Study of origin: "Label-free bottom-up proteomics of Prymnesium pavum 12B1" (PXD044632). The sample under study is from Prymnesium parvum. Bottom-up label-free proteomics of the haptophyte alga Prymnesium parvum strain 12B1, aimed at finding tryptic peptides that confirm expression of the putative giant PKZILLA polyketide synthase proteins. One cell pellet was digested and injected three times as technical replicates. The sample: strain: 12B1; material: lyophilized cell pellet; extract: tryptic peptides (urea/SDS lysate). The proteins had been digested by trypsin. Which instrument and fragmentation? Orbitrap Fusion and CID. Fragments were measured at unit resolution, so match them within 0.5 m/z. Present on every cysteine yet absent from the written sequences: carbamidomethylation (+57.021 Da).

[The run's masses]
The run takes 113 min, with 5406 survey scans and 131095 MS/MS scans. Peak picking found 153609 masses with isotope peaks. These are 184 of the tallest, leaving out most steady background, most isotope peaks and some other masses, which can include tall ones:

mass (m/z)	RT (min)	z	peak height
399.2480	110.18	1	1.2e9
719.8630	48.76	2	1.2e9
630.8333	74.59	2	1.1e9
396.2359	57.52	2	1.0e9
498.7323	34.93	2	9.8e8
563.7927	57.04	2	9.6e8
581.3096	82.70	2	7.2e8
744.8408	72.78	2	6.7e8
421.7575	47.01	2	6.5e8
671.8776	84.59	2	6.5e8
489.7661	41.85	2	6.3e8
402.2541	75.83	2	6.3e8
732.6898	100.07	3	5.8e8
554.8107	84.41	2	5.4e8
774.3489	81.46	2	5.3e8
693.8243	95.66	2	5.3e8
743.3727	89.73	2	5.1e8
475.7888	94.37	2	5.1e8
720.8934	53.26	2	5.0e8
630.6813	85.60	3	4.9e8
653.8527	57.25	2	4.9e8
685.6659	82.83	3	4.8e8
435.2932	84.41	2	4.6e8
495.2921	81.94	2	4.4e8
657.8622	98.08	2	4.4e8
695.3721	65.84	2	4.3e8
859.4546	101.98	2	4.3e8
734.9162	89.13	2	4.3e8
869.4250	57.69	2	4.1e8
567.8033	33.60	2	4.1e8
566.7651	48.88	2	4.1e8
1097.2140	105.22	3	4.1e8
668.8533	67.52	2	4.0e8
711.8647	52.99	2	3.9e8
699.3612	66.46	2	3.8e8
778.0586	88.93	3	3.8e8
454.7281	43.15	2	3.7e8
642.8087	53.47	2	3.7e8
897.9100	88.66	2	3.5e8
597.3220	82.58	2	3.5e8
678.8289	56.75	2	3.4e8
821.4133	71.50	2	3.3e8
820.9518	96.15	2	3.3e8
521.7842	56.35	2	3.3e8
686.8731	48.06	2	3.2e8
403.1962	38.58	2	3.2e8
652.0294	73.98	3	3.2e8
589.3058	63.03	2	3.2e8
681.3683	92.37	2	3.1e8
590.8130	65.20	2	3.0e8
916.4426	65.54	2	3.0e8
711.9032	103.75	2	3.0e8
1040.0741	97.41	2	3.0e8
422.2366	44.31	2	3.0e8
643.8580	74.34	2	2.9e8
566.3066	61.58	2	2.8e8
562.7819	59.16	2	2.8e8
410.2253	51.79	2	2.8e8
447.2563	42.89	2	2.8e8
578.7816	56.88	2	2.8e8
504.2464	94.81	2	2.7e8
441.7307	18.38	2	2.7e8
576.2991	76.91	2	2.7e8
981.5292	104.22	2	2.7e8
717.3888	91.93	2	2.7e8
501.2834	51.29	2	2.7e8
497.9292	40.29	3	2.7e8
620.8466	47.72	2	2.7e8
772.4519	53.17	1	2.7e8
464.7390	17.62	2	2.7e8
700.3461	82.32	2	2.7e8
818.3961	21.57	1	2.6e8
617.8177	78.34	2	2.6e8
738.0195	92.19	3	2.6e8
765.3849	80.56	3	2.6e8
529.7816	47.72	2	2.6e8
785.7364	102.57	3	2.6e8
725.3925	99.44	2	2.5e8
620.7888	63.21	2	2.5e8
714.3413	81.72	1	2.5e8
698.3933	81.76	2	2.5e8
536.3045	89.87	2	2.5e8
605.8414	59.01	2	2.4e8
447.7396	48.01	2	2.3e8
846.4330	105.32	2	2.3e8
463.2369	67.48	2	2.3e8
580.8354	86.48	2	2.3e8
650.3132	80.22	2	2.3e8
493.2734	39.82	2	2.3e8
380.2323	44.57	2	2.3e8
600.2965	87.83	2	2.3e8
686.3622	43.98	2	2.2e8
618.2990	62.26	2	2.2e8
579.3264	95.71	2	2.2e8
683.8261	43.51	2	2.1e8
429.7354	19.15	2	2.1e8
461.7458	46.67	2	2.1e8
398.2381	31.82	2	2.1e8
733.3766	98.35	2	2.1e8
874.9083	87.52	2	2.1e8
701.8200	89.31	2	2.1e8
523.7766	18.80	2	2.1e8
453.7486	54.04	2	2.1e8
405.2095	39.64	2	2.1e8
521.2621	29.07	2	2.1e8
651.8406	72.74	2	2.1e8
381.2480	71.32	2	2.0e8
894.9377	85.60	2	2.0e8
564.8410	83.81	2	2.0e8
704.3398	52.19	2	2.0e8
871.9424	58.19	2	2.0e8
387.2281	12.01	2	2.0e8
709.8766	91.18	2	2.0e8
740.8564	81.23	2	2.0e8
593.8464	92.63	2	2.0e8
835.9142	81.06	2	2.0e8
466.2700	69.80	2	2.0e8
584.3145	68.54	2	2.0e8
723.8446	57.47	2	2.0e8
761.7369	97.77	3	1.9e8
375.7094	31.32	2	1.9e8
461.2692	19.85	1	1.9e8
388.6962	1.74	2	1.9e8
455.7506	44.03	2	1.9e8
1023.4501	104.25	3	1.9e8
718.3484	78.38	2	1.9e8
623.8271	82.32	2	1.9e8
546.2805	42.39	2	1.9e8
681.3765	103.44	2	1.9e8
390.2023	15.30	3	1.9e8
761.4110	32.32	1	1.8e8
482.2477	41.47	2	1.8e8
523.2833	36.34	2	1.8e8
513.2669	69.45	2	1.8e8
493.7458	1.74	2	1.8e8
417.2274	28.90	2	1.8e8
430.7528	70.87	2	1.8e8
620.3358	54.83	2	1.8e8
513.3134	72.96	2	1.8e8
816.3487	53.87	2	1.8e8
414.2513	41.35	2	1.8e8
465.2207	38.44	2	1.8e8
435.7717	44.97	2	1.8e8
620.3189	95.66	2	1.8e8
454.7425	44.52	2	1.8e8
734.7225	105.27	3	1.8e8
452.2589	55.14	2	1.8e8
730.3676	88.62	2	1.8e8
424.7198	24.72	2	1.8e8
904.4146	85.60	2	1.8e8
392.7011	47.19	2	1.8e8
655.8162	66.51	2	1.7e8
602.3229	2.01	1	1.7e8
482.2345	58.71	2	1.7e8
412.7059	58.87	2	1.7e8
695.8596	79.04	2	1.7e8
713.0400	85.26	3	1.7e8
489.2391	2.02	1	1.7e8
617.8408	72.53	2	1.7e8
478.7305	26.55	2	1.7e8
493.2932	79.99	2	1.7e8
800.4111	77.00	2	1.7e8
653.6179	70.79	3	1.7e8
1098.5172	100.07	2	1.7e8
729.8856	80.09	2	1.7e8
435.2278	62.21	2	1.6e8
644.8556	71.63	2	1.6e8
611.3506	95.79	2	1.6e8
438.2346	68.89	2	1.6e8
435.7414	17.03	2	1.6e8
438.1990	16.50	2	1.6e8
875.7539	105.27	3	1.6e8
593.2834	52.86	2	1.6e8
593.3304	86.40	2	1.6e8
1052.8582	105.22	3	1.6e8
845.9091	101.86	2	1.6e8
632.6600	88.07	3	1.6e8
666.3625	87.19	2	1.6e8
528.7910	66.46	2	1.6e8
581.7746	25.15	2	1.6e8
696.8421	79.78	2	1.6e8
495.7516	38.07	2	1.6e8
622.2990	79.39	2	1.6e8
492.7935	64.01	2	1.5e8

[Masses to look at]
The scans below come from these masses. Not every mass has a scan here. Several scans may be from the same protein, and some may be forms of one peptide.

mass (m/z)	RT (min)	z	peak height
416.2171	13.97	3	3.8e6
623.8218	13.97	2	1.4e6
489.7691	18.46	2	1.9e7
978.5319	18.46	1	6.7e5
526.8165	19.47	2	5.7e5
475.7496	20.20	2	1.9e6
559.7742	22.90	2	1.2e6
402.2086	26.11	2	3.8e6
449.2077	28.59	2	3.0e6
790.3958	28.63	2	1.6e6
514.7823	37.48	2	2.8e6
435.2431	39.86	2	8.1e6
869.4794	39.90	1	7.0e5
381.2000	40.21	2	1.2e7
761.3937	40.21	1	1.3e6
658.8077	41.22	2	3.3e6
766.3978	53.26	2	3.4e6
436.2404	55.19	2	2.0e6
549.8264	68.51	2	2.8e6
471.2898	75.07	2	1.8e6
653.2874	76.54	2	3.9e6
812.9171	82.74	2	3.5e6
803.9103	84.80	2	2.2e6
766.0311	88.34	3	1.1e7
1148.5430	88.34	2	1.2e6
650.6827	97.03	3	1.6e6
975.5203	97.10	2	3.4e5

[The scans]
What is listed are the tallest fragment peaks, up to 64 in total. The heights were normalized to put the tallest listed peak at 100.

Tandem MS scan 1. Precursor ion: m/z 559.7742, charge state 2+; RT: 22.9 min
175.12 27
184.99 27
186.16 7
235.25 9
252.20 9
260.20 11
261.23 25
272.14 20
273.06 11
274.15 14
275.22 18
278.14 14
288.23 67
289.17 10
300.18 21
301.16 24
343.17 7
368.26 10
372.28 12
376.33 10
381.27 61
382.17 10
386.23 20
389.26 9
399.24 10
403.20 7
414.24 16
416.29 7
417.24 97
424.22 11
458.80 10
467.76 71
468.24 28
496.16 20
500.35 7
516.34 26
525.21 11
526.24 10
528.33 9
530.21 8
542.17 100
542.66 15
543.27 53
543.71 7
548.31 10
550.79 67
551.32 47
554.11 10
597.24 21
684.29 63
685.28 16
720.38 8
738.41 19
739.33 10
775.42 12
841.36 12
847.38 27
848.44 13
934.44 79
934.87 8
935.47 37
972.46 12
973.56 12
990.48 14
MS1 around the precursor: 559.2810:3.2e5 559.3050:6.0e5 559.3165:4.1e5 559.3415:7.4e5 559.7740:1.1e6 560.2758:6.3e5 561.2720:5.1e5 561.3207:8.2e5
Possible peptides:
- ALSYSTDPHK (0.98)
Fragment assignments:
m/z 184.99: b(2)
m/z 272.14: b(3)
m/z 381.27: y(3)
m/z 382.17: y(3) M+1
m/z 417.24: b(4)-H2O
m/z 424.22: y(7)^2+
m/z 467.76: y(8)^2+
m/z 496.16: y(4)
m/z 550.79: precursor-H2O^2+
m/z 597.24: y(5)
m/z 684.29: y(6)
m/z 685.28: y(6) M+1
m/z 720.38: b(7)-H2O
m/z 738.41: b(7)
m/z 739.33: b(7) M+1
m/z 847.38: y(7)
m/z 848.44: y(7) M+1
m/z 934.44: y(8)
m/z 972.46: b(9)

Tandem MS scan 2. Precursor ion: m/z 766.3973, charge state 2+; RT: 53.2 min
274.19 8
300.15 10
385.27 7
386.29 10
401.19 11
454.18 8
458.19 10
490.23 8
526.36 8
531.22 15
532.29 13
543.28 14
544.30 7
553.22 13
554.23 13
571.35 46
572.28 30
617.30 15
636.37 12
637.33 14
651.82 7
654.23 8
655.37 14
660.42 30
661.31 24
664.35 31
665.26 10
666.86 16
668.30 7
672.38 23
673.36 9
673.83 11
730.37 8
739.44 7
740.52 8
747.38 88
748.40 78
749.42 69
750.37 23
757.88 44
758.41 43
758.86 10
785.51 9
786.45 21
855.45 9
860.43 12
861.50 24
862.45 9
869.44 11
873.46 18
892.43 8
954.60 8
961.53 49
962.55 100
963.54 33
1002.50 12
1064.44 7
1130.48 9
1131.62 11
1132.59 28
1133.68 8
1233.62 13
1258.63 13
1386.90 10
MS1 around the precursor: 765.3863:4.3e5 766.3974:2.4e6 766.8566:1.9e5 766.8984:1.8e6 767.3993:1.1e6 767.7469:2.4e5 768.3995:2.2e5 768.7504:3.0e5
Possible peptides:
- AEVTGITISEQQQK (0.99)
Fragment assignments:
m/z 300.15: b(3)
m/z 385.27: y(3)-H2O
m/z 386.29: y(3)-NH3
m/z 401.19: b(4)
m/z 458.19: b(5)
m/z 531.22: y(4)
m/z 543.28: a(6)
m/z 571.35: b(6)
m/z 660.42: y(5)
m/z 666.86: y(12)^2+
m/z 672.38: b(7)
m/z 673.36: b(7) M+1
m/z 730.37: y(6)-NH3
m/z 747.38: y(6)
m/z 757.88: precursor-H2O^2+
m/z 785.51: b(8)
m/z 860.43: y(7)
m/z 961.53: y(8)
m/z 1131.62: y(10)

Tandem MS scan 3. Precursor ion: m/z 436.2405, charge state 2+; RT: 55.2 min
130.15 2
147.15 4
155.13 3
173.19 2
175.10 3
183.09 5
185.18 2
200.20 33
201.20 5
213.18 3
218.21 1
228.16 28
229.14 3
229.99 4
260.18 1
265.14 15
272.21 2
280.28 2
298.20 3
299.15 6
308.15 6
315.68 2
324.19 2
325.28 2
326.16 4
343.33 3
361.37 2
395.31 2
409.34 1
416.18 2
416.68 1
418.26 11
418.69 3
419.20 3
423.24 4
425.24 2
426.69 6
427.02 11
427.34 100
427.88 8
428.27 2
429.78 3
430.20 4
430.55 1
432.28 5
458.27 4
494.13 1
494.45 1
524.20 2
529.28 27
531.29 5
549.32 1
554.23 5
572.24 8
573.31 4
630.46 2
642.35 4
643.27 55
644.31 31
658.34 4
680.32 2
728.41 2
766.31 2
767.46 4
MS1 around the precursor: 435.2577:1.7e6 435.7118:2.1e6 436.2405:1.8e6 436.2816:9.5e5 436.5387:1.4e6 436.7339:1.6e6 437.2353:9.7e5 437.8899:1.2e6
Possible peptides:
- QTIPAWR (0.98)
Fragment assignments:
m/z 175.10: y(1)
m/z 213.18: b(2)-NH3
m/z 229.99: b(2)
m/z 265.14: y(4)^2+
m/z 325.28: b(3)-H2O
m/z 326.16: b(3)-NH3
m/z 423.24: b(4)-NH3
m/z 427.34: precursor-H2O^2+
m/z 432.28: y(3)
m/z 529.28: y(4)
m/z 642.35: y(5)

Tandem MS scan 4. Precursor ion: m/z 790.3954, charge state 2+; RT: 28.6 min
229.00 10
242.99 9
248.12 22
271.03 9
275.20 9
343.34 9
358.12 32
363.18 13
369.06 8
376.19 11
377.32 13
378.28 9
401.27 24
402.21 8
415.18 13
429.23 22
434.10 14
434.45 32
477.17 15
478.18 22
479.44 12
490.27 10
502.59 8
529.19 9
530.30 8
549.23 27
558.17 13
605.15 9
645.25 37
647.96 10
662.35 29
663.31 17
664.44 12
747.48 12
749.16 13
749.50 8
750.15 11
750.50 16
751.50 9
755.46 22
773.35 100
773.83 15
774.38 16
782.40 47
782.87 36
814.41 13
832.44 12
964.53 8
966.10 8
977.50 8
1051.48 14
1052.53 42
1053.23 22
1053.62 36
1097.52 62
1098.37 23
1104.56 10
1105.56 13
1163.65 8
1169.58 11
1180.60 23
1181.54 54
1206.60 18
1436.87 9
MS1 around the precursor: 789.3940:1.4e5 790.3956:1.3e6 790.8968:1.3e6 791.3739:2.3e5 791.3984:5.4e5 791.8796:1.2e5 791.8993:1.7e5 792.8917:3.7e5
Possible peptides:
- SSLIQSSQSGQTTQK (0.90)
Fragment assignments:
m/z 275.20: y(2)
m/z 358.12: y(3)-H2O
m/z 376.19: y(3)
m/z 401.27: b(4)
m/z 402.21: b(4) M+1
m/z 477.17: y(4)
m/z 529.19: b(5)
m/z 605.15: y(5)
m/z 645.25: y(6)-NH3
m/z 662.35: y(6)
m/z 749.16: y(7)
m/z 814.41: b(8)-NH3
m/z 964.53: y(9)
m/z 1051.48: y(10)

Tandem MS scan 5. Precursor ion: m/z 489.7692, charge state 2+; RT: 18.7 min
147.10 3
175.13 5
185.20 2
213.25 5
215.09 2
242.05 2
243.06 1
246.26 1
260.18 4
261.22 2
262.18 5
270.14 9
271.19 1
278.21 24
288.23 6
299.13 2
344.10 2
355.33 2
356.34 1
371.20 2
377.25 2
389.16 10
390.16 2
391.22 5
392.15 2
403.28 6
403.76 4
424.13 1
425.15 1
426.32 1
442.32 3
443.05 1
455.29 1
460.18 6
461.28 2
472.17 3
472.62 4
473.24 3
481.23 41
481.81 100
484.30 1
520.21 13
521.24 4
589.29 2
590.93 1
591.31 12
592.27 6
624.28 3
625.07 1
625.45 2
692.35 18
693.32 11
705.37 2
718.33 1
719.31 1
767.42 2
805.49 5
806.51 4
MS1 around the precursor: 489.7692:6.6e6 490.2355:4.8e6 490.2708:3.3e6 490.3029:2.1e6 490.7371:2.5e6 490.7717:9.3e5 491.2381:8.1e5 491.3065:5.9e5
Possible peptides:
- FIEAKQSR (0.90)
Fragment assignments:
m/z 175.13: y(1)
m/z 262.18: y(2)
m/z 481.23: precursor-H2O^2+

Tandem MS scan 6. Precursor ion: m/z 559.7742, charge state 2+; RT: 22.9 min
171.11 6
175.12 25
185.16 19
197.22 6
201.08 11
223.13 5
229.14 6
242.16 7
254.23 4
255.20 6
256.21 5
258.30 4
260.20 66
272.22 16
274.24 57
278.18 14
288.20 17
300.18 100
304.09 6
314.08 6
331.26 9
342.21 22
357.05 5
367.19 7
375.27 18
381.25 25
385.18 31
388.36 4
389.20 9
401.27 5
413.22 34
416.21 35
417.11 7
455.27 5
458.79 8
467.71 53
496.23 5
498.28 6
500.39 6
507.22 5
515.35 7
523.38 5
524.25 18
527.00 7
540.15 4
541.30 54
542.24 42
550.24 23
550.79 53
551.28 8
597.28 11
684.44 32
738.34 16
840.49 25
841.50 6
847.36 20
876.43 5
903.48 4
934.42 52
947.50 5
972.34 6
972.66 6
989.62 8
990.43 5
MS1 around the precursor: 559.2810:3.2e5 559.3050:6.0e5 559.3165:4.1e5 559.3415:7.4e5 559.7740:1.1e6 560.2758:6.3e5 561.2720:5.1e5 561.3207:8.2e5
The same precursor as scan 1 and at about the same time. The peaks in common include scan 1's b(9), y(3), y(4), y(5), y(6), y(7), y(8) and y(8)^2+.
Possible peptides:
- ALSYSTDPHK (0.99)
Fragment assignments:
m/z 185.16: b(2)
m/z 254.23: b(3)-H2O
m/z 255.20: b(3)-NH3
m/z 272.22: b(3)
m/z 381.25: y(3)
m/z 458.79: y(8)-H2O^2+
m/z 467.71: y(8)^2+
m/z 496.23: y(4)
m/z 524.25: y(9)^2+
m/z 550.79: precursor-H2O^2+
m/z 597.28: y(5)
m/z 684.44: y(6)
m/z 738.34: b(7)
m/z 847.36: y(7)
m/z 934.42: y(8)
m/z 972.34: b(9)

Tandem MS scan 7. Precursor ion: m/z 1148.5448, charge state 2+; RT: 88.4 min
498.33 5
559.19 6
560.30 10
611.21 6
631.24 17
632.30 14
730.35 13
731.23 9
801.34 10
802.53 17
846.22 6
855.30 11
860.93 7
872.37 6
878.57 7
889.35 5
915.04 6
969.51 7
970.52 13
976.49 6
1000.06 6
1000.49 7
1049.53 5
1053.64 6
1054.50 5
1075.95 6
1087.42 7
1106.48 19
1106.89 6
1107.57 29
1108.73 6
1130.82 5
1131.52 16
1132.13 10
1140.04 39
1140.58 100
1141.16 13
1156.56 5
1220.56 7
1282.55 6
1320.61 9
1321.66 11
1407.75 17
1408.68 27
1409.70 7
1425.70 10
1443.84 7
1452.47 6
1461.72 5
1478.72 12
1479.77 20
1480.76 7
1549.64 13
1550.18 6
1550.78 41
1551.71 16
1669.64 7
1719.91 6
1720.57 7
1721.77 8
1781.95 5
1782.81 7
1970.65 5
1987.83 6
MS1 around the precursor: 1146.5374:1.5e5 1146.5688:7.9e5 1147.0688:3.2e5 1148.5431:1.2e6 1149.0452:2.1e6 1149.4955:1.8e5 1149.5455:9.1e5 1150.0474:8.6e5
Possible peptides:
- QAVYDAVAASTLHDNELGMYK (0.99)
Fragment assignments:
m/z 498.33: y(4)
m/z 559.19: b(5)-H2O
m/z 560.30: b(5)-NH3
m/z 611.21: y(5)
m/z 631.24: b(6)-NH3
m/z 730.35: b(7)-NH3
m/z 801.34: b(8)-NH3
m/z 872.37: b(9)-NH3
m/z 889.35: b(9)
m/z 969.51: y(8)
m/z 976.49: b(10)
m/z 1106.48: y(9)
m/z 1320.61: y(11)
m/z 1407.75: y(12)
m/z 1425.70: b(14)-NH3
m/z 1461.72: y(13)-NH3
m/z 1478.72: y(13)
m/z 1549.64: y(14)
m/z 1719.91: y(16)
m/z 1781.95: b(17)-NH3
m/z 1782.81: b(17)-NH3 M+1

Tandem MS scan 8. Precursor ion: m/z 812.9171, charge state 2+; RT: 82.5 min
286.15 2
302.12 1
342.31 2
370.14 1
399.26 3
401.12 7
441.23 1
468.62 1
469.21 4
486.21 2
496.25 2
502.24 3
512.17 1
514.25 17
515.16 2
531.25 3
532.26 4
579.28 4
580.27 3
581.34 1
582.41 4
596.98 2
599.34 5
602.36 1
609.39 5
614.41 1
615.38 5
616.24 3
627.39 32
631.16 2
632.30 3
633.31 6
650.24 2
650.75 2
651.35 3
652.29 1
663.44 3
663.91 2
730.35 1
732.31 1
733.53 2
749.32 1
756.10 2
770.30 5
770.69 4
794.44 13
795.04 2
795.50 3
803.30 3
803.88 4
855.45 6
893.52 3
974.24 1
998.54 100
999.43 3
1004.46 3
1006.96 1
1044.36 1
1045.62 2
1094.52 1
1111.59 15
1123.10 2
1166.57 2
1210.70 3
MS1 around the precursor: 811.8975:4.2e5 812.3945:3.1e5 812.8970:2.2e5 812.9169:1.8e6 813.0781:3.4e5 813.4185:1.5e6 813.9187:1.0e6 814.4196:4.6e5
Possible peptides:
- IDGEVIPMPAAEQVR (0.99)
Fragment assignments:
m/z 486.21: a(5)
m/z 496.25: b(5)-H2O
m/z 514.25: b(5)
m/z 515.16: b(5) M+1
m/z 531.25: y(4)
m/z 599.34: a(6)
m/z 602.36: y(5)
m/z 609.39: b(6)-H2O
m/z 627.39: b(6)
m/z 803.88: precursor-H2O^2+
m/z 855.45: b(8)
m/z 998.54: y(9)
m/z 999.43: y(9) M+1
m/z 1111.59: y(10)
m/z 1210.70: y(11)

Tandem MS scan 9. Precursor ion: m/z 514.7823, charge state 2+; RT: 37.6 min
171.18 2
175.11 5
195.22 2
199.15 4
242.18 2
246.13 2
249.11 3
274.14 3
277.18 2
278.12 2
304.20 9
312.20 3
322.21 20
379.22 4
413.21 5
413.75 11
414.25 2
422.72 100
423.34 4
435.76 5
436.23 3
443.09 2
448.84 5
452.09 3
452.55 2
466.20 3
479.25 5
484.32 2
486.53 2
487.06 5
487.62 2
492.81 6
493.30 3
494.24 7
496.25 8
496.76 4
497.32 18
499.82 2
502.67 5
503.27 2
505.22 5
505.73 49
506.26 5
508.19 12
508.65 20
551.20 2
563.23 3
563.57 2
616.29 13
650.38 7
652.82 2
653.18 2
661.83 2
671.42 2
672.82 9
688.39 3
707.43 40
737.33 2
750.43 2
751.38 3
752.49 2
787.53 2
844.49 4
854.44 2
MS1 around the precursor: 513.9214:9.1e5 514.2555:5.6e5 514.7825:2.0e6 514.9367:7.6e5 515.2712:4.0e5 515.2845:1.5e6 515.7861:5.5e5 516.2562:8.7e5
Possible peptides:
- ALHGSGFLAR (0.99)
Fragment assignments:
m/z 175.11: y(1)
m/z 246.13: y(2)
m/z 304.20: b(3)-H2O
m/z 322.21: b(3)
m/z 379.22: b(4)
m/z 413.75: y(8)-H2O^2+
m/z 422.72: y(8)^2+
m/z 466.20: b(5)
m/z 479.25: y(9)^2+
m/z 505.22: b(6)-H2O
m/z 505.73: precursor-H2O^2+
m/z 650.38: y(6)
m/z 707.43: y(7)
m/z 844.49: y(8)
m/z 854.44: b(9)

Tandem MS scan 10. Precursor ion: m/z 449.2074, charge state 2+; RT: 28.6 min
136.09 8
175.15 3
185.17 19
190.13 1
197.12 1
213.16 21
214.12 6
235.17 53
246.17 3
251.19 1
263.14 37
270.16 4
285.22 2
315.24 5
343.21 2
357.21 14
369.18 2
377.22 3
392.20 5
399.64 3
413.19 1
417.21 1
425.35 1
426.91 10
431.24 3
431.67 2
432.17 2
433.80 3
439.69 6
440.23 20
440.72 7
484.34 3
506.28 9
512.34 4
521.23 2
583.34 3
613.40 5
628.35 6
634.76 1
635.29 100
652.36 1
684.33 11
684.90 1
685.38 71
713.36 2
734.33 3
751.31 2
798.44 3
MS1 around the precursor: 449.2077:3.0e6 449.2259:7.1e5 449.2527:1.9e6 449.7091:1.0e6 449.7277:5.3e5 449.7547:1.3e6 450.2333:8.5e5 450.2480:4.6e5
Possible peptides:
- YVEEMAR (0.99)
Fragment assignments:
m/z 175.15: y(1)
m/z 235.17: a(2)
m/z 246.17: y(2)
m/z 263.14: b(2)
m/z 377.22: y(3)
m/z 392.20: b(3)
m/z 440.23: precursor-H2O^2+
m/z 506.28: y(4)
m/z 521.23: b(4)
m/z 635.29: y(5)
m/z 734.33: y(6)

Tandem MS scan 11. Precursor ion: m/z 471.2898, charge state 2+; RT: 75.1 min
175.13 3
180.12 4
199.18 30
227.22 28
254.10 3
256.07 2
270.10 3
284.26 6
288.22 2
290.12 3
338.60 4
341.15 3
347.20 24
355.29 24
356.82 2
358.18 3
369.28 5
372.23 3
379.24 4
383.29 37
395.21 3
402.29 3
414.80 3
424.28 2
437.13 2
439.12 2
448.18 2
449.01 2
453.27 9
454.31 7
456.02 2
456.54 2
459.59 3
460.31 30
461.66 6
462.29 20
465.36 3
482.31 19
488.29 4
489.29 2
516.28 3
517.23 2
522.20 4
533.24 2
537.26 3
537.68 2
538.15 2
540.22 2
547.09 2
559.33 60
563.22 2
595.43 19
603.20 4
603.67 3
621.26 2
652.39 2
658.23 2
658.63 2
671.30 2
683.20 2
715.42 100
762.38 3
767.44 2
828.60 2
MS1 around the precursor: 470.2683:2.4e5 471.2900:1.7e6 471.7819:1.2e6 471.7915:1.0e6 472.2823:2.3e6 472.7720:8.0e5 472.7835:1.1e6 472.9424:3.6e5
Possible peptides:
- LLGVVIGDR (0.99)
Fragment assignments:
m/z 175.13: y(1)
m/z 199.18: a(2)
m/z 227.22: b(2)
m/z 284.26: b(3)
m/z 290.12: y(2)
m/z 347.20: y(3)
m/z 355.29: a(4)
m/z 358.18: y(7)^2+
m/z 383.29: b(4)
m/z 414.80: y(8)^2+
m/z 460.31: y(4)
m/z 462.29: precursor-H2O^2+
m/z 482.31: b(5)
m/z 559.33: y(5)
m/z 595.43: b(6)
m/z 715.42: y(7)
m/z 767.44: b(8)
m/z 828.60: y(8)

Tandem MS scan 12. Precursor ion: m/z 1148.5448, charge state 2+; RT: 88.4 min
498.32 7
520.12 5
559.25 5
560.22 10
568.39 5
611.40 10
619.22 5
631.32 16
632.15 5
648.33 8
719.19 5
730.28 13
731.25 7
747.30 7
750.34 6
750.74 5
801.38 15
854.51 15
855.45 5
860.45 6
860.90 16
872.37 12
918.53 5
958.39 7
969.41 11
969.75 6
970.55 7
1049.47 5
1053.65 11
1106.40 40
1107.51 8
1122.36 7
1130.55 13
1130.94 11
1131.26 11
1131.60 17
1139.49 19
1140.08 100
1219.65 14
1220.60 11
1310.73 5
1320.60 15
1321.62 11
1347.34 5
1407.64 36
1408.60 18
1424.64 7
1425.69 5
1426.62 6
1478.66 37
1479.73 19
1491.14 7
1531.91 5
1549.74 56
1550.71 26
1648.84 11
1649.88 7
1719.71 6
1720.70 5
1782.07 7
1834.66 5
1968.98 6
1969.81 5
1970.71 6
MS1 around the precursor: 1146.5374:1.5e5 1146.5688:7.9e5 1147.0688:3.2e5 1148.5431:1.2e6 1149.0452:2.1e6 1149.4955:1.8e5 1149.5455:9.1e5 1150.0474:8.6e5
The same precursor as scan 7 and at about the same time. Recurring here: that scan's y(5), y(8), y(9), y(11), y(12), y(13), y(14) and y(16).
Possible peptides:
- QAVYDAVAASTLHDNELGMYK (0.99)
Fragment assignments:
m/z 498.32: y(4)
m/z 559.25: b(5)-H2O
m/z 560.22: b(5)-NH3
m/z 611.40: y(5)
m/z 631.32: b(6)-NH3
m/z 632.15: b(6)-NH3 M+1
m/z 648.33: b(6)
m/z 730.28: b(7)-NH3
m/z 731.25: b(7)-NH3 M+1
m/z 747.30: b(7)
m/z 801.38: b(8)-NH3
m/z 854.51: y(7)
m/z 855.45: y(7) M+1
m/z 860.90: y(16)^2+
m/z 872.37: b(9)-NH3
m/z 958.39: b(10)-H2O
m/z 969.41: y(8)
m/z 1106.40: y(9)
m/z 1107.51: y(9) M+1
m/z 1139.49: precursor-H2O^2+
m/z 1219.65: y(10)
m/z 1220.60: y(10) M+1
m/z 1310.73: b(13)-NH3
m/z 1320.60: y(11)
m/z 1321.62: y(11) M+1
m/z 1407.64: y(12)
m/z 1408.60: y(12) M+1
m/z 1424.64: b(14)-H2O
m/z 1478.66: y(13)
m/z 1479.73: y(13) M+1
m/z 1549.74: y(14)
m/z 1550.71: y(14) M+1
m/z 1648.84: y(15)
m/z 1649.88: y(15) M+1
m/z 1719.71: y(16)
m/z 1720.70: y(16) M+1
m/z 1968.98: b(19)-H2O

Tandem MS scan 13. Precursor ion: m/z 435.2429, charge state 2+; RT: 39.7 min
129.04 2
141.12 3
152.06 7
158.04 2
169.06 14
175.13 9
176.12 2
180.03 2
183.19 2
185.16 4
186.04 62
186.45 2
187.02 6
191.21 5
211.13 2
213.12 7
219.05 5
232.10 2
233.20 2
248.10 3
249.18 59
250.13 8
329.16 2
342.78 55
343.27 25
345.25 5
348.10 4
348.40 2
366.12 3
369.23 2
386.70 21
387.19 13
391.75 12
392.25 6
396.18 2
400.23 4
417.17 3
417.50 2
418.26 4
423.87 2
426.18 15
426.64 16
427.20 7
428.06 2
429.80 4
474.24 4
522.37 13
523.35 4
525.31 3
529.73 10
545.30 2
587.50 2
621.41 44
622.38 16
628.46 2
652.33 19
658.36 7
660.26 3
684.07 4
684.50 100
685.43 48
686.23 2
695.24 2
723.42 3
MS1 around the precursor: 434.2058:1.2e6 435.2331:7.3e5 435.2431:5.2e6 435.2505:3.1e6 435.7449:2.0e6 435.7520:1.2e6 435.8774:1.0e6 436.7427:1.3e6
Possible peptides:
- GQPLEIGR (0.99)
Fragment assignments:
m/z 169.06: b(2)-NH3
m/z 175.13: y(1)
m/z 186.04: b(2)
m/z 342.78: y(6)^2+
m/z 345.25: y(3)
m/z 396.18: b(4)
m/z 426.18: precursor-H2O^2+
m/z 474.24: y(4)
m/z 525.31: b(5)
m/z 621.41: b(6)-NH3
m/z 622.38: b(6)-NH3 M+1
m/z 684.50: y(6)
m/z 685.43: y(6) M+1

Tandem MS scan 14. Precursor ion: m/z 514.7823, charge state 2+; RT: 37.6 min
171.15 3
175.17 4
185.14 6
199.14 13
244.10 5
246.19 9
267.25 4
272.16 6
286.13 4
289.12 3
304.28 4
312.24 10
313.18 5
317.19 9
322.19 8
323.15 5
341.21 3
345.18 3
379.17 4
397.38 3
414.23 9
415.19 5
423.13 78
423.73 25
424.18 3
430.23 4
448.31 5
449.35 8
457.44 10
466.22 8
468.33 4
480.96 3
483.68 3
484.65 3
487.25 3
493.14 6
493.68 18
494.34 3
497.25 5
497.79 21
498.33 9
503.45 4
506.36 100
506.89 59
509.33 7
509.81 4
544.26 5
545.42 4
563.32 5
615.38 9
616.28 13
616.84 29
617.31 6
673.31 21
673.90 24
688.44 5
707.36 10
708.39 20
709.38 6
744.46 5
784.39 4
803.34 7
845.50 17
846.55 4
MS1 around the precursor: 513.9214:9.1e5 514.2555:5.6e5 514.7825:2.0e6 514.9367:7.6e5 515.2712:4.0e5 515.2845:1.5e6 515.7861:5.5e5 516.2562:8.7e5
Same precursor as scan 9 and at about the same time. Shared peaks include that scan's b(3), b(4), b(5), y(1), y(2), y(7) and y(8)^2+.
Possible peptides:
- ALHGSGFLAR (0.99)
Fragment assignments:
m/z 175.17: y(1)
m/z 185.14: b(2)
m/z 246.19: y(2)
m/z 304.28: b(3)-H2O
m/z 322.19: b(3)
m/z 341.21: y(3)-H2O
m/z 379.17: b(4)
m/z 423.13: y(8)^2+
m/z 448.31: b(5)-H2O
m/z 466.22: b(5)
m/z 506.36: y(4)
m/z 563.32: y(5)
m/z 707.36: y(7)

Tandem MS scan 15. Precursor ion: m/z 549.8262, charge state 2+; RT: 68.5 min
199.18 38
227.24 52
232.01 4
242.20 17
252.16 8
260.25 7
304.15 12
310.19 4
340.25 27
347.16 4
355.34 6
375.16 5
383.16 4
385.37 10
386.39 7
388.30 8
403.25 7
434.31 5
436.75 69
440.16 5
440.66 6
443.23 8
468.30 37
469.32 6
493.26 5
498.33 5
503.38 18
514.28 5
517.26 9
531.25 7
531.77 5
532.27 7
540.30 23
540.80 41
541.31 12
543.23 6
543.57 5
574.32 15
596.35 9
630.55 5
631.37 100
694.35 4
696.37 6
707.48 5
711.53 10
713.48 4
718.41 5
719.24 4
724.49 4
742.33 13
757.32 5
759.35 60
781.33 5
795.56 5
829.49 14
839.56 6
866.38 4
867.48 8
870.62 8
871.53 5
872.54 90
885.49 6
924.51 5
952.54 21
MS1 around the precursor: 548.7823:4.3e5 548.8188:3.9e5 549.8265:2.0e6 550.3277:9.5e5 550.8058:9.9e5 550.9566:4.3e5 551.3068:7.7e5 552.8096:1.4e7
Possible peptides:
- LLLQGADQLK (0.99)
Fragment assignments:
m/z 199.18: a(2)
m/z 227.24: b(2)
m/z 242.20: y(2)-H2O
m/z 260.25: y(2)
m/z 340.25: b(3)
m/z 388.30: y(3)
m/z 436.75: y(8)^2+
m/z 468.30: b(4)
m/z 469.32: b(4) M+1
m/z 493.26: y(9)^2+
m/z 503.38: y(4)
m/z 540.80: precursor-H2O^2+
m/z 574.32: y(5)
m/z 596.35: b(6)
m/z 631.37: y(6)
m/z 694.35: b(7)-NH3
m/z 711.53: b(7)
m/z 742.33: y(7)-NH3
m/z 759.35: y(7)
m/z 839.56: b(8)
m/z 872.54: y(8)
m/z 952.54: b(9)

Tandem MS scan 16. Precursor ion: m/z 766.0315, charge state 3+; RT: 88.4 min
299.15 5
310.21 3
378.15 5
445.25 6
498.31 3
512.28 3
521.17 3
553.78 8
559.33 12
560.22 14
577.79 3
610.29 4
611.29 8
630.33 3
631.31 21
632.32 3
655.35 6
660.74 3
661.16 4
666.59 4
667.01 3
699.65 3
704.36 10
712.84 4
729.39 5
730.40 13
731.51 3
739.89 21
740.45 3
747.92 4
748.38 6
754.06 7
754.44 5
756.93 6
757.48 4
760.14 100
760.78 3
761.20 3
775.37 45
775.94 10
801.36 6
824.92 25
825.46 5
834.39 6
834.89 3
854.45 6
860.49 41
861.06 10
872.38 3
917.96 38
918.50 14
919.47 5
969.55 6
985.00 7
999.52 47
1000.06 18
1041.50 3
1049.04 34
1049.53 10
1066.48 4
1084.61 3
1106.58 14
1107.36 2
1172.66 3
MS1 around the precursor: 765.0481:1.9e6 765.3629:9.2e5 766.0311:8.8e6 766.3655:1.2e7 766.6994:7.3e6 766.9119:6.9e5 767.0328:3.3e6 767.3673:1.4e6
Same neutral mass as scan 7, at another charge and at about the same time. The peaks in common include scan 7's y(4), y(5), y(8) and y(9).
Possible peptides:
- QAVYDAVAASTLHDNELGMYK (0.99)
Fragment assignments:
m/z 299.15: b(3)
m/z 310.21: y(2)
m/z 498.31: y(4)
m/z 553.78: y(9)^2+
m/z 559.33: b(5)-H2O
m/z 560.22: b(5)-NH3
m/z 610.29: y(10)^2+
m/z 611.29: y(5)
m/z 630.33: b(6)-H2O
m/z 631.31: b(6)-NH3
m/z 632.32: b(6)-NH3 M+1
m/z 704.36: y(12)^2+
m/z 729.39: b(7)-H2O
m/z 730.40: b(7)-NH3
m/z 731.51: b(7)-NH3 M+1
m/z 739.89: y(13)^2+
m/z 740.45: y(6)
m/z 760.14: precursor-H2O^3+
m/z 775.37: y(14)^2+
m/z 801.36: b(8)-NH3
m/z 824.92: y(15)^2+
m/z 854.45: y(7)
m/z 860.49: y(16)^2+
m/z 917.96: y(17)^2+
m/z 969.55: y(8)
m/z 999.52: y(18)^2+
m/z 1049.04: y(19)^2+
m/z 1084.61: y(20)^2+
m/z 1106.58: y(9)
m/z 1172.66: b(12)-H2O

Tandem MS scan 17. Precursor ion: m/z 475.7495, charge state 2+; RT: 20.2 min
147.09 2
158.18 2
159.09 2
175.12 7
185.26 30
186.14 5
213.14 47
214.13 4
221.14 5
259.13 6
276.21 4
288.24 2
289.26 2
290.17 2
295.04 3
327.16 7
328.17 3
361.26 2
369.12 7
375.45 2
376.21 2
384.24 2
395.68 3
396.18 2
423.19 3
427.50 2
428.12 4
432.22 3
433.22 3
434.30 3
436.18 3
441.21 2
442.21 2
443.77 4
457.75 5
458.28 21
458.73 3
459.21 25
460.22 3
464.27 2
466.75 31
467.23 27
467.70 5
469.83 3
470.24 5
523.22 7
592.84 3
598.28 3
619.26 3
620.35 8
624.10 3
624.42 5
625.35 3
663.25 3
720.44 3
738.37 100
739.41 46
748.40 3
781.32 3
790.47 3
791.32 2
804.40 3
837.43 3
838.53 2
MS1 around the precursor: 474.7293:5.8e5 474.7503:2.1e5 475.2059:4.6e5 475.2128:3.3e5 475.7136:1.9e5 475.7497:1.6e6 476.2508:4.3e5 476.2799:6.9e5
Possible peptides:
- IVNTSASMK (0.99)
Fragment assignments:
m/z 147.09: y(1)
m/z 185.26: a(2)
m/z 213.14: b(2)
m/z 327.16: b(3)
m/z 436.18: y(4)
m/z 466.75: precursor-H2O^2+
m/z 523.22: y(5)
m/z 738.37: y(7)
m/z 739.41: y(7) M+1
m/z 804.40: b(8)
m/z 837.43: y(8)
m/z 838.53: y(8) M+1

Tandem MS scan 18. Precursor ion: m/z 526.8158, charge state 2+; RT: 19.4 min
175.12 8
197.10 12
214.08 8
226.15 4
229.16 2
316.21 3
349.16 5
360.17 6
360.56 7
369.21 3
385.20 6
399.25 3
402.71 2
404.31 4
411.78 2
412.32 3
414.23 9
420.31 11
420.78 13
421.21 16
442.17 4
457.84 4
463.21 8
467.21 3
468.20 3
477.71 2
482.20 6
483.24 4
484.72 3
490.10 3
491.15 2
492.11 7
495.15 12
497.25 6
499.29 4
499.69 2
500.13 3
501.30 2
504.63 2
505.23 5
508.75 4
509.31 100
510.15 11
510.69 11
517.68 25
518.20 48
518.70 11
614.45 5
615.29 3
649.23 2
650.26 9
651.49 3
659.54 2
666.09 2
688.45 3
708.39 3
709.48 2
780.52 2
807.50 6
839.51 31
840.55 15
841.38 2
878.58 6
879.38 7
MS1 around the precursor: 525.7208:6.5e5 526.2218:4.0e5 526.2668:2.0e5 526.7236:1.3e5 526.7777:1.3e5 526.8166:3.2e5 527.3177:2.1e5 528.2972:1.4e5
Possible peptides:
- GRPQAVVVAR (0.60)
Fragment assignments:
m/z 175.12: y(1)
m/z 197.10: b(2)-NH3
m/z 214.08: b(2)
m/z 229.16: y(2)-NH3
m/z 420.31: y(8)^2+
m/z 421.21: b(4)-H2O
m/z 518.20: precursor-H2O^2+
m/z 614.45: y(6)
m/z 615.29: y(6) M+1
m/z 708.39: b(7)
m/z 807.50: b(8)
m/z 839.51: y(8)
m/z 840.55: y(8) M+1
m/z 878.58: b(9)

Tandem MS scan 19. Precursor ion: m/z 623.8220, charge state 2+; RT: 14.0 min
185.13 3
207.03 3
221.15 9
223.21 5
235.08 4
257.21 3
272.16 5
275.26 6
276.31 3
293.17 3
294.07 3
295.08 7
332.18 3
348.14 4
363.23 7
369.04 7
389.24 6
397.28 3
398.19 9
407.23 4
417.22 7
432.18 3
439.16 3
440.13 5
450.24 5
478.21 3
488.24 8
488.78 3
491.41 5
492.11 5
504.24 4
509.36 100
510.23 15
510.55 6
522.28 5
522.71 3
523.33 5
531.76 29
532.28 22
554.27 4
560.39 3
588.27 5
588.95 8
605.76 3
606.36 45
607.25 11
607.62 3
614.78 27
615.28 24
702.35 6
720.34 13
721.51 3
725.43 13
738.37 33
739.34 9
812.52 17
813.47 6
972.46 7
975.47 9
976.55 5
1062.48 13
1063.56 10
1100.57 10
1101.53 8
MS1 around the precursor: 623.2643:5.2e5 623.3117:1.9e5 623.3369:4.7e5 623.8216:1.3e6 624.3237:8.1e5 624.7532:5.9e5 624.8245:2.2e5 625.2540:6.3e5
Compared with scan 1, this peptide measures about 128.10 Da heavier. The peaks in common include that scan's b(2), b(3), b(7) and b(9). Moved by the same mass, divided by the ion's charge: scan 1's y(3) to 509.36 (y(4) here), y(5) to 725.43 (y(6) here), y(6) to 812.52 (y(7) here), y(7) to 975.47 (y(8) here), y(7)^2+ to 488.24 (y(8)^2+ here).
Possible peptides:
- ALSYSTDPHKK (0.99)
Fragment assignments:
m/z 185.13: b(2)
m/z 257.21: y(2)-H2O
m/z 272.16: b(3)
m/z 275.26: y(2)
m/z 363.23: y(6)^2+
m/z 407.23: a(4)
m/z 417.22: b(4)-H2O
m/z 488.24: y(8)^2+
m/z 491.41: y(4)-H2O
m/z 504.24: b(5)-H2O
m/z 509.36: y(4)
m/z 510.23: y(4) M+1
m/z 522.28: b(5)
m/z 531.76: y(9)^2+
m/z 606.36: y(5)-H2O or b(6)-NH3
m/z 614.78: precursor-H2O^2+
m/z 720.34: b(7)-H2O
m/z 721.51: b(7)-H2O M+1
m/z 725.43: y(6)
m/z 738.37: b(7)
m/z 739.34: b(7) M+1
m/z 812.52: y(7)
m/z 813.47: y(7) M+1
m/z 972.46: b(9)
m/z 975.47: y(8)
m/z 976.55: y(8) M+1
m/z 1062.48: y(9)
m/z 1063.56: y(9) M+1
m/z 1100.57: b(10)
m/z 1101.53: b(10) M+1

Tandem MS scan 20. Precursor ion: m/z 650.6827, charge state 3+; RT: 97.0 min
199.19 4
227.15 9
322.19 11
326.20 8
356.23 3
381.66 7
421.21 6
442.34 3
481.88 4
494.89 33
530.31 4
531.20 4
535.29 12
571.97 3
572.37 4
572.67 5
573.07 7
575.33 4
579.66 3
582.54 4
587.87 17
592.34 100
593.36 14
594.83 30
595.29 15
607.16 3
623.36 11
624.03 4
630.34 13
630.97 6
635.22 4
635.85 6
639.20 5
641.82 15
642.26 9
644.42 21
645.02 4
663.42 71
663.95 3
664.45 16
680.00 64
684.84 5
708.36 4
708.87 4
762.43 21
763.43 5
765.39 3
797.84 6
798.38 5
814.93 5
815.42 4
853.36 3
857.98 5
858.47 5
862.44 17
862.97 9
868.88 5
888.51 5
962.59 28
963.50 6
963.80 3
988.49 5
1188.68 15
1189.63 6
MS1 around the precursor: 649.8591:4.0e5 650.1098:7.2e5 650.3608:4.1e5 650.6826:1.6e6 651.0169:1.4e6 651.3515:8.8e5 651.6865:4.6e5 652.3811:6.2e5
Possible peptides:
- LLELLHQDPEVAGNVFR (0.99)
Fragment assignments:
m/z 199.19: a(2)
m/z 227.15: b(2)
m/z 322.19: y(2)
m/z 356.23: b(3)
m/z 421.21: y(3)
m/z 481.88: b(8)^2+
m/z 494.89: y(9)^2+
m/z 530.31: b(9)^2+
m/z 535.29: y(4)
m/z 582.54: b(5)
m/z 592.34: y(5)
m/z 593.36: y(5) M+1
m/z 594.83: b(10)^2+
m/z 644.42: b(11)^2+
m/z 663.42: y(6)
m/z 680.00: b(12)^2+
m/z 684.84: y(12)^2+
m/z 708.36: b(13)^2+
m/z 762.43: y(7)
m/z 763.43: y(7) M+1
m/z 765.39: b(14)^2+
m/z 797.84: y(14)^2+
m/z 814.93: b(15)^2+
m/z 862.44: y(15)^2+
m/z 888.51: b(16)^2+
m/z 962.59: b(8)
m/z 963.50: b(8) M+1
m/z 988.49: y(9)
m/z 1188.68: b(10)
m/z 1189.63: b(10) M+1

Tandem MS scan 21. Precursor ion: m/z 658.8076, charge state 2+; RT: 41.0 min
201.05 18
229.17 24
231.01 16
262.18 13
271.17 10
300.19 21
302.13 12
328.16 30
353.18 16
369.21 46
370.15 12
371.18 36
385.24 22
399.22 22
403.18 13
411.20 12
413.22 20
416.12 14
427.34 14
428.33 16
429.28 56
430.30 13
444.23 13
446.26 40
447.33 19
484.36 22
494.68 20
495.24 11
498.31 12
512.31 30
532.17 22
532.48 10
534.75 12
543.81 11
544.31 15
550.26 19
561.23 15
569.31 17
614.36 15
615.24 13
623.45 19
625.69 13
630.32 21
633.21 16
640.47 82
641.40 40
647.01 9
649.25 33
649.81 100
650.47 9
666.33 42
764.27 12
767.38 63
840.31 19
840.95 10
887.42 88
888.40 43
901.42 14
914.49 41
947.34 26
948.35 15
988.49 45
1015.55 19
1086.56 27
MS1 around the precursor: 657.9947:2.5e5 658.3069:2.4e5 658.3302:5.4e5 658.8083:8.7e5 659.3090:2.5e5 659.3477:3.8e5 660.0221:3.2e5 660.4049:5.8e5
Possible peptides:
- TEATFTGTM(+15.99)VSR (0.99)
Fragment assignments:
m/z 231.01: b(2)
m/z 262.18: y(2)
m/z 302.13: b(3)
m/z 385.24: b(4)-H2O
m/z 403.18: b(4)
m/z 532.17: b(5)-H2O
m/z 543.81: y(10)^2+
m/z 550.26: b(5)
m/z 633.21: b(6)-H2O
m/z 649.81: precursor-H2O^2+
m/z 666.33: y(6)
m/z 767.38: y(7)
m/z 914.49: y(8)
m/z 1015.55: y(9)
m/z 1086.56: y(10)

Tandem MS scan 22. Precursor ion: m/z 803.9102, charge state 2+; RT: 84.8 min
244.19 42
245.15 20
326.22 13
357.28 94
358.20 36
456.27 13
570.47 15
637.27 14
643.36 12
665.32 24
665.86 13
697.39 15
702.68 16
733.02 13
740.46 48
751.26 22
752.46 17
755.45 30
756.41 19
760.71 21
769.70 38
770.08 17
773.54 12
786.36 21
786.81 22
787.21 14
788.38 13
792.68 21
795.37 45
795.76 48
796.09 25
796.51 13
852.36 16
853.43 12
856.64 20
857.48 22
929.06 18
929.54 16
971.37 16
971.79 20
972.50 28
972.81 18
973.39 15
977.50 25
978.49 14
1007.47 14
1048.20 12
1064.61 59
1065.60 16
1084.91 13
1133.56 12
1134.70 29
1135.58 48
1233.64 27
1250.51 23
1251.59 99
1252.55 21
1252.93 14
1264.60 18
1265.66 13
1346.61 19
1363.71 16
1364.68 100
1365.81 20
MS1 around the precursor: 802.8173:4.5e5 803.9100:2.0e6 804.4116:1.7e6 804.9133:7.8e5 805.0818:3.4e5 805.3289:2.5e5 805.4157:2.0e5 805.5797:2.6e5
Possible peptides:
- LTEEYDTGELVLPK (0.99)
Fragment assignments:
m/z 244.19: y(2)
m/z 326.22: b(3)-H2O
m/z 357.28: y(3)
m/z 456.27: y(4)
m/z 751.26: b(6)
m/z 755.45: y(7)
m/z 756.41: y(7) M+1
m/z 795.37: precursor-H2O^2+
m/z 795.76: precursor-NH3^2+
m/z 852.36: b(7)
m/z 856.64: y(8)
m/z 1133.56: b(10)-H2O
m/z 1134.70: y(10)
m/z 1250.51: b(11)
m/z 1363.71: b(12)

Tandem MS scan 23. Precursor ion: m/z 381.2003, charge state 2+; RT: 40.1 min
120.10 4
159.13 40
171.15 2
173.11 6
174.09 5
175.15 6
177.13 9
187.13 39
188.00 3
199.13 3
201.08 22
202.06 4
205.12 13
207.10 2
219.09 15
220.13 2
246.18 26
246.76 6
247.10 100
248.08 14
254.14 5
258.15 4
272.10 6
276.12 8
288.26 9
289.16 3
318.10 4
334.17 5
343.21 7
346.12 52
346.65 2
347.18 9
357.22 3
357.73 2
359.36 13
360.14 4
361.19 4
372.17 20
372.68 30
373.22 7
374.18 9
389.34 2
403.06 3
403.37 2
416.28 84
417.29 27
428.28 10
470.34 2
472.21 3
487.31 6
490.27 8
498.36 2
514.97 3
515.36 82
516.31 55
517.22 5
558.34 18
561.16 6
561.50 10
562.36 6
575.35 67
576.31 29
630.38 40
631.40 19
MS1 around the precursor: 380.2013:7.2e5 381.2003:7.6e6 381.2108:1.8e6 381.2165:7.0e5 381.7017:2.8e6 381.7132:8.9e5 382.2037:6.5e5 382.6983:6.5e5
Possible peptides:
- MDVGIAR (0.99)
Fragment assignments:
m/z 175.15: y(1)
m/z 219.09: a(2)
m/z 246.18: y(2)
m/z 247.10: b(2)
m/z 318.10: a(3)
m/z 346.12: b(3)
m/z 359.36: y(3)
m/z 372.17: precursor-H2O^2+
m/z 416.28: y(4)
m/z 417.29: y(4) M+1
m/z 515.36: y(5)
m/z 630.38: y(6)
m/z 631.40: y(6) M+1

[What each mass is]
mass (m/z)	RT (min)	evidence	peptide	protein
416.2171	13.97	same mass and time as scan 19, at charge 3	ALSYSTDPHKK	Uncharacterized protein (A0AB34JUU1)
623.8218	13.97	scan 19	ALSYSTDPHKK	Uncharacterized protein (A0AB34JUU1)
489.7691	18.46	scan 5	FIEAKQSR	cGMP-dependent protein kinase (A0AB34JF10)
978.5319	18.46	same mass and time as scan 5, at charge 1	FIEAKQSR	cGMP-dependent protein kinase (A0AB34JF10)
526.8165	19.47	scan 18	GRPQAVVVAR (uncertain)	cGMP-dependent protein kinase (A0AB34JF10), if the peptide is right
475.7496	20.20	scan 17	IVNTSASMK	cGMP-dependent protein kinase (A0AB34JF10)
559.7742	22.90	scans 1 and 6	ALSYSTDPHK	Uncharacterized protein (A0AB34JUU1)
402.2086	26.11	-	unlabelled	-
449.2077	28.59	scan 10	YVEEMAR	Methyltransferase domain-containing protein (A0AB34JU75)
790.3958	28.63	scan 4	SSLIQSSQSGQTTQK	cGMP-dependent protein kinase (A0AB34JF10)
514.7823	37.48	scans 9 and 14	ALHGSGFLAR	Uncharacterized protein (A0AB34JUU1)
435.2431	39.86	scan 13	GQPLEIGR	Uncharacterized protein (A0AB34JUU1)
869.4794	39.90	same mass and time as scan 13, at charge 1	GQPLEIGR	Uncharacterized protein (A0AB34JUU1)
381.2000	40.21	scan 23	MDVGIAR	Uncharacterized protein (A0AB34JUU1)
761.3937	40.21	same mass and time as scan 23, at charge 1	MDVGIAR	Uncharacterized protein (A0AB34JUU1)
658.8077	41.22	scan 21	TEATFTGTM(+15.99)VSR	Uncharacterized protein (A0AB34JUU1)
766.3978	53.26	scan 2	AEVTGITISEQQQK	Methyltransferase domain-containing protein (A0AB34JU75)
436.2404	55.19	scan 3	QTIPAWR	Methyltransferase domain-containing protein (A0AB34JU75)
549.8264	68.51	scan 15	LLLQGADQLK	cGMP-dependent protein kinase (A0AB34JF10)
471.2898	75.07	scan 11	LLGVVIGDR	cGMP-dependent protein kinase (A0AB34JF10)
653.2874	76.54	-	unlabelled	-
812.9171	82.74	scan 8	IDGEVIPMPAAEQVR	Uncharacterized protein (A0AB34JUU1)
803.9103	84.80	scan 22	LTEEYDTGELVLPK	cGMP-dependent protein kinase (A0AB34JF10)
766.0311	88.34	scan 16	QAVYDAVAASTLHDNELGMYK	Uncharacterized protein (A0AB34JUU1)
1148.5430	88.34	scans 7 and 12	QAVYDAVAASTLHDNELGMYK	Uncharacterized protein (A0AB34JUU1)
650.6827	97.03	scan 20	LLELLHQDPEVAGNVFR	cGMP-dependent protein kinase (A0AB34JF10)
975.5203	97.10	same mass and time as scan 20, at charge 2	LLELLHQDPEVAGNVFR	cGMP-dependent protein kinase (A0AB34JF10)

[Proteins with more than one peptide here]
- Scans 1, 6, 7, 8, 9, 12, 13, 14, 16, 19, 21 and 23: 8 peptides of Uncharacterized protein (AB1Y20_020885, A0AB34JUU1). These scans cover residues 833-844, 863-880, 940-960, 967-974, 1046-1055 and 1143-1157 of its 1169 residues.
- Scans 2, 3 and 10: 3 peptides of Methyltransferase domain-containing protein (AB1Y20_019282, A0AB34JU75). These scans cover residues 187-200, 249-255 and 324-330 of its 385 residues.
- Scans 4, 5, 11, 15, 17, 20 and 22: 7 peptides of cGMP-dependent protein kinase (AB1Y20_023528, A0AB34JF10). These scans cover residues 105-162, 349-358 and 468-481 of its 988 residues. Scan 18 may belong here too.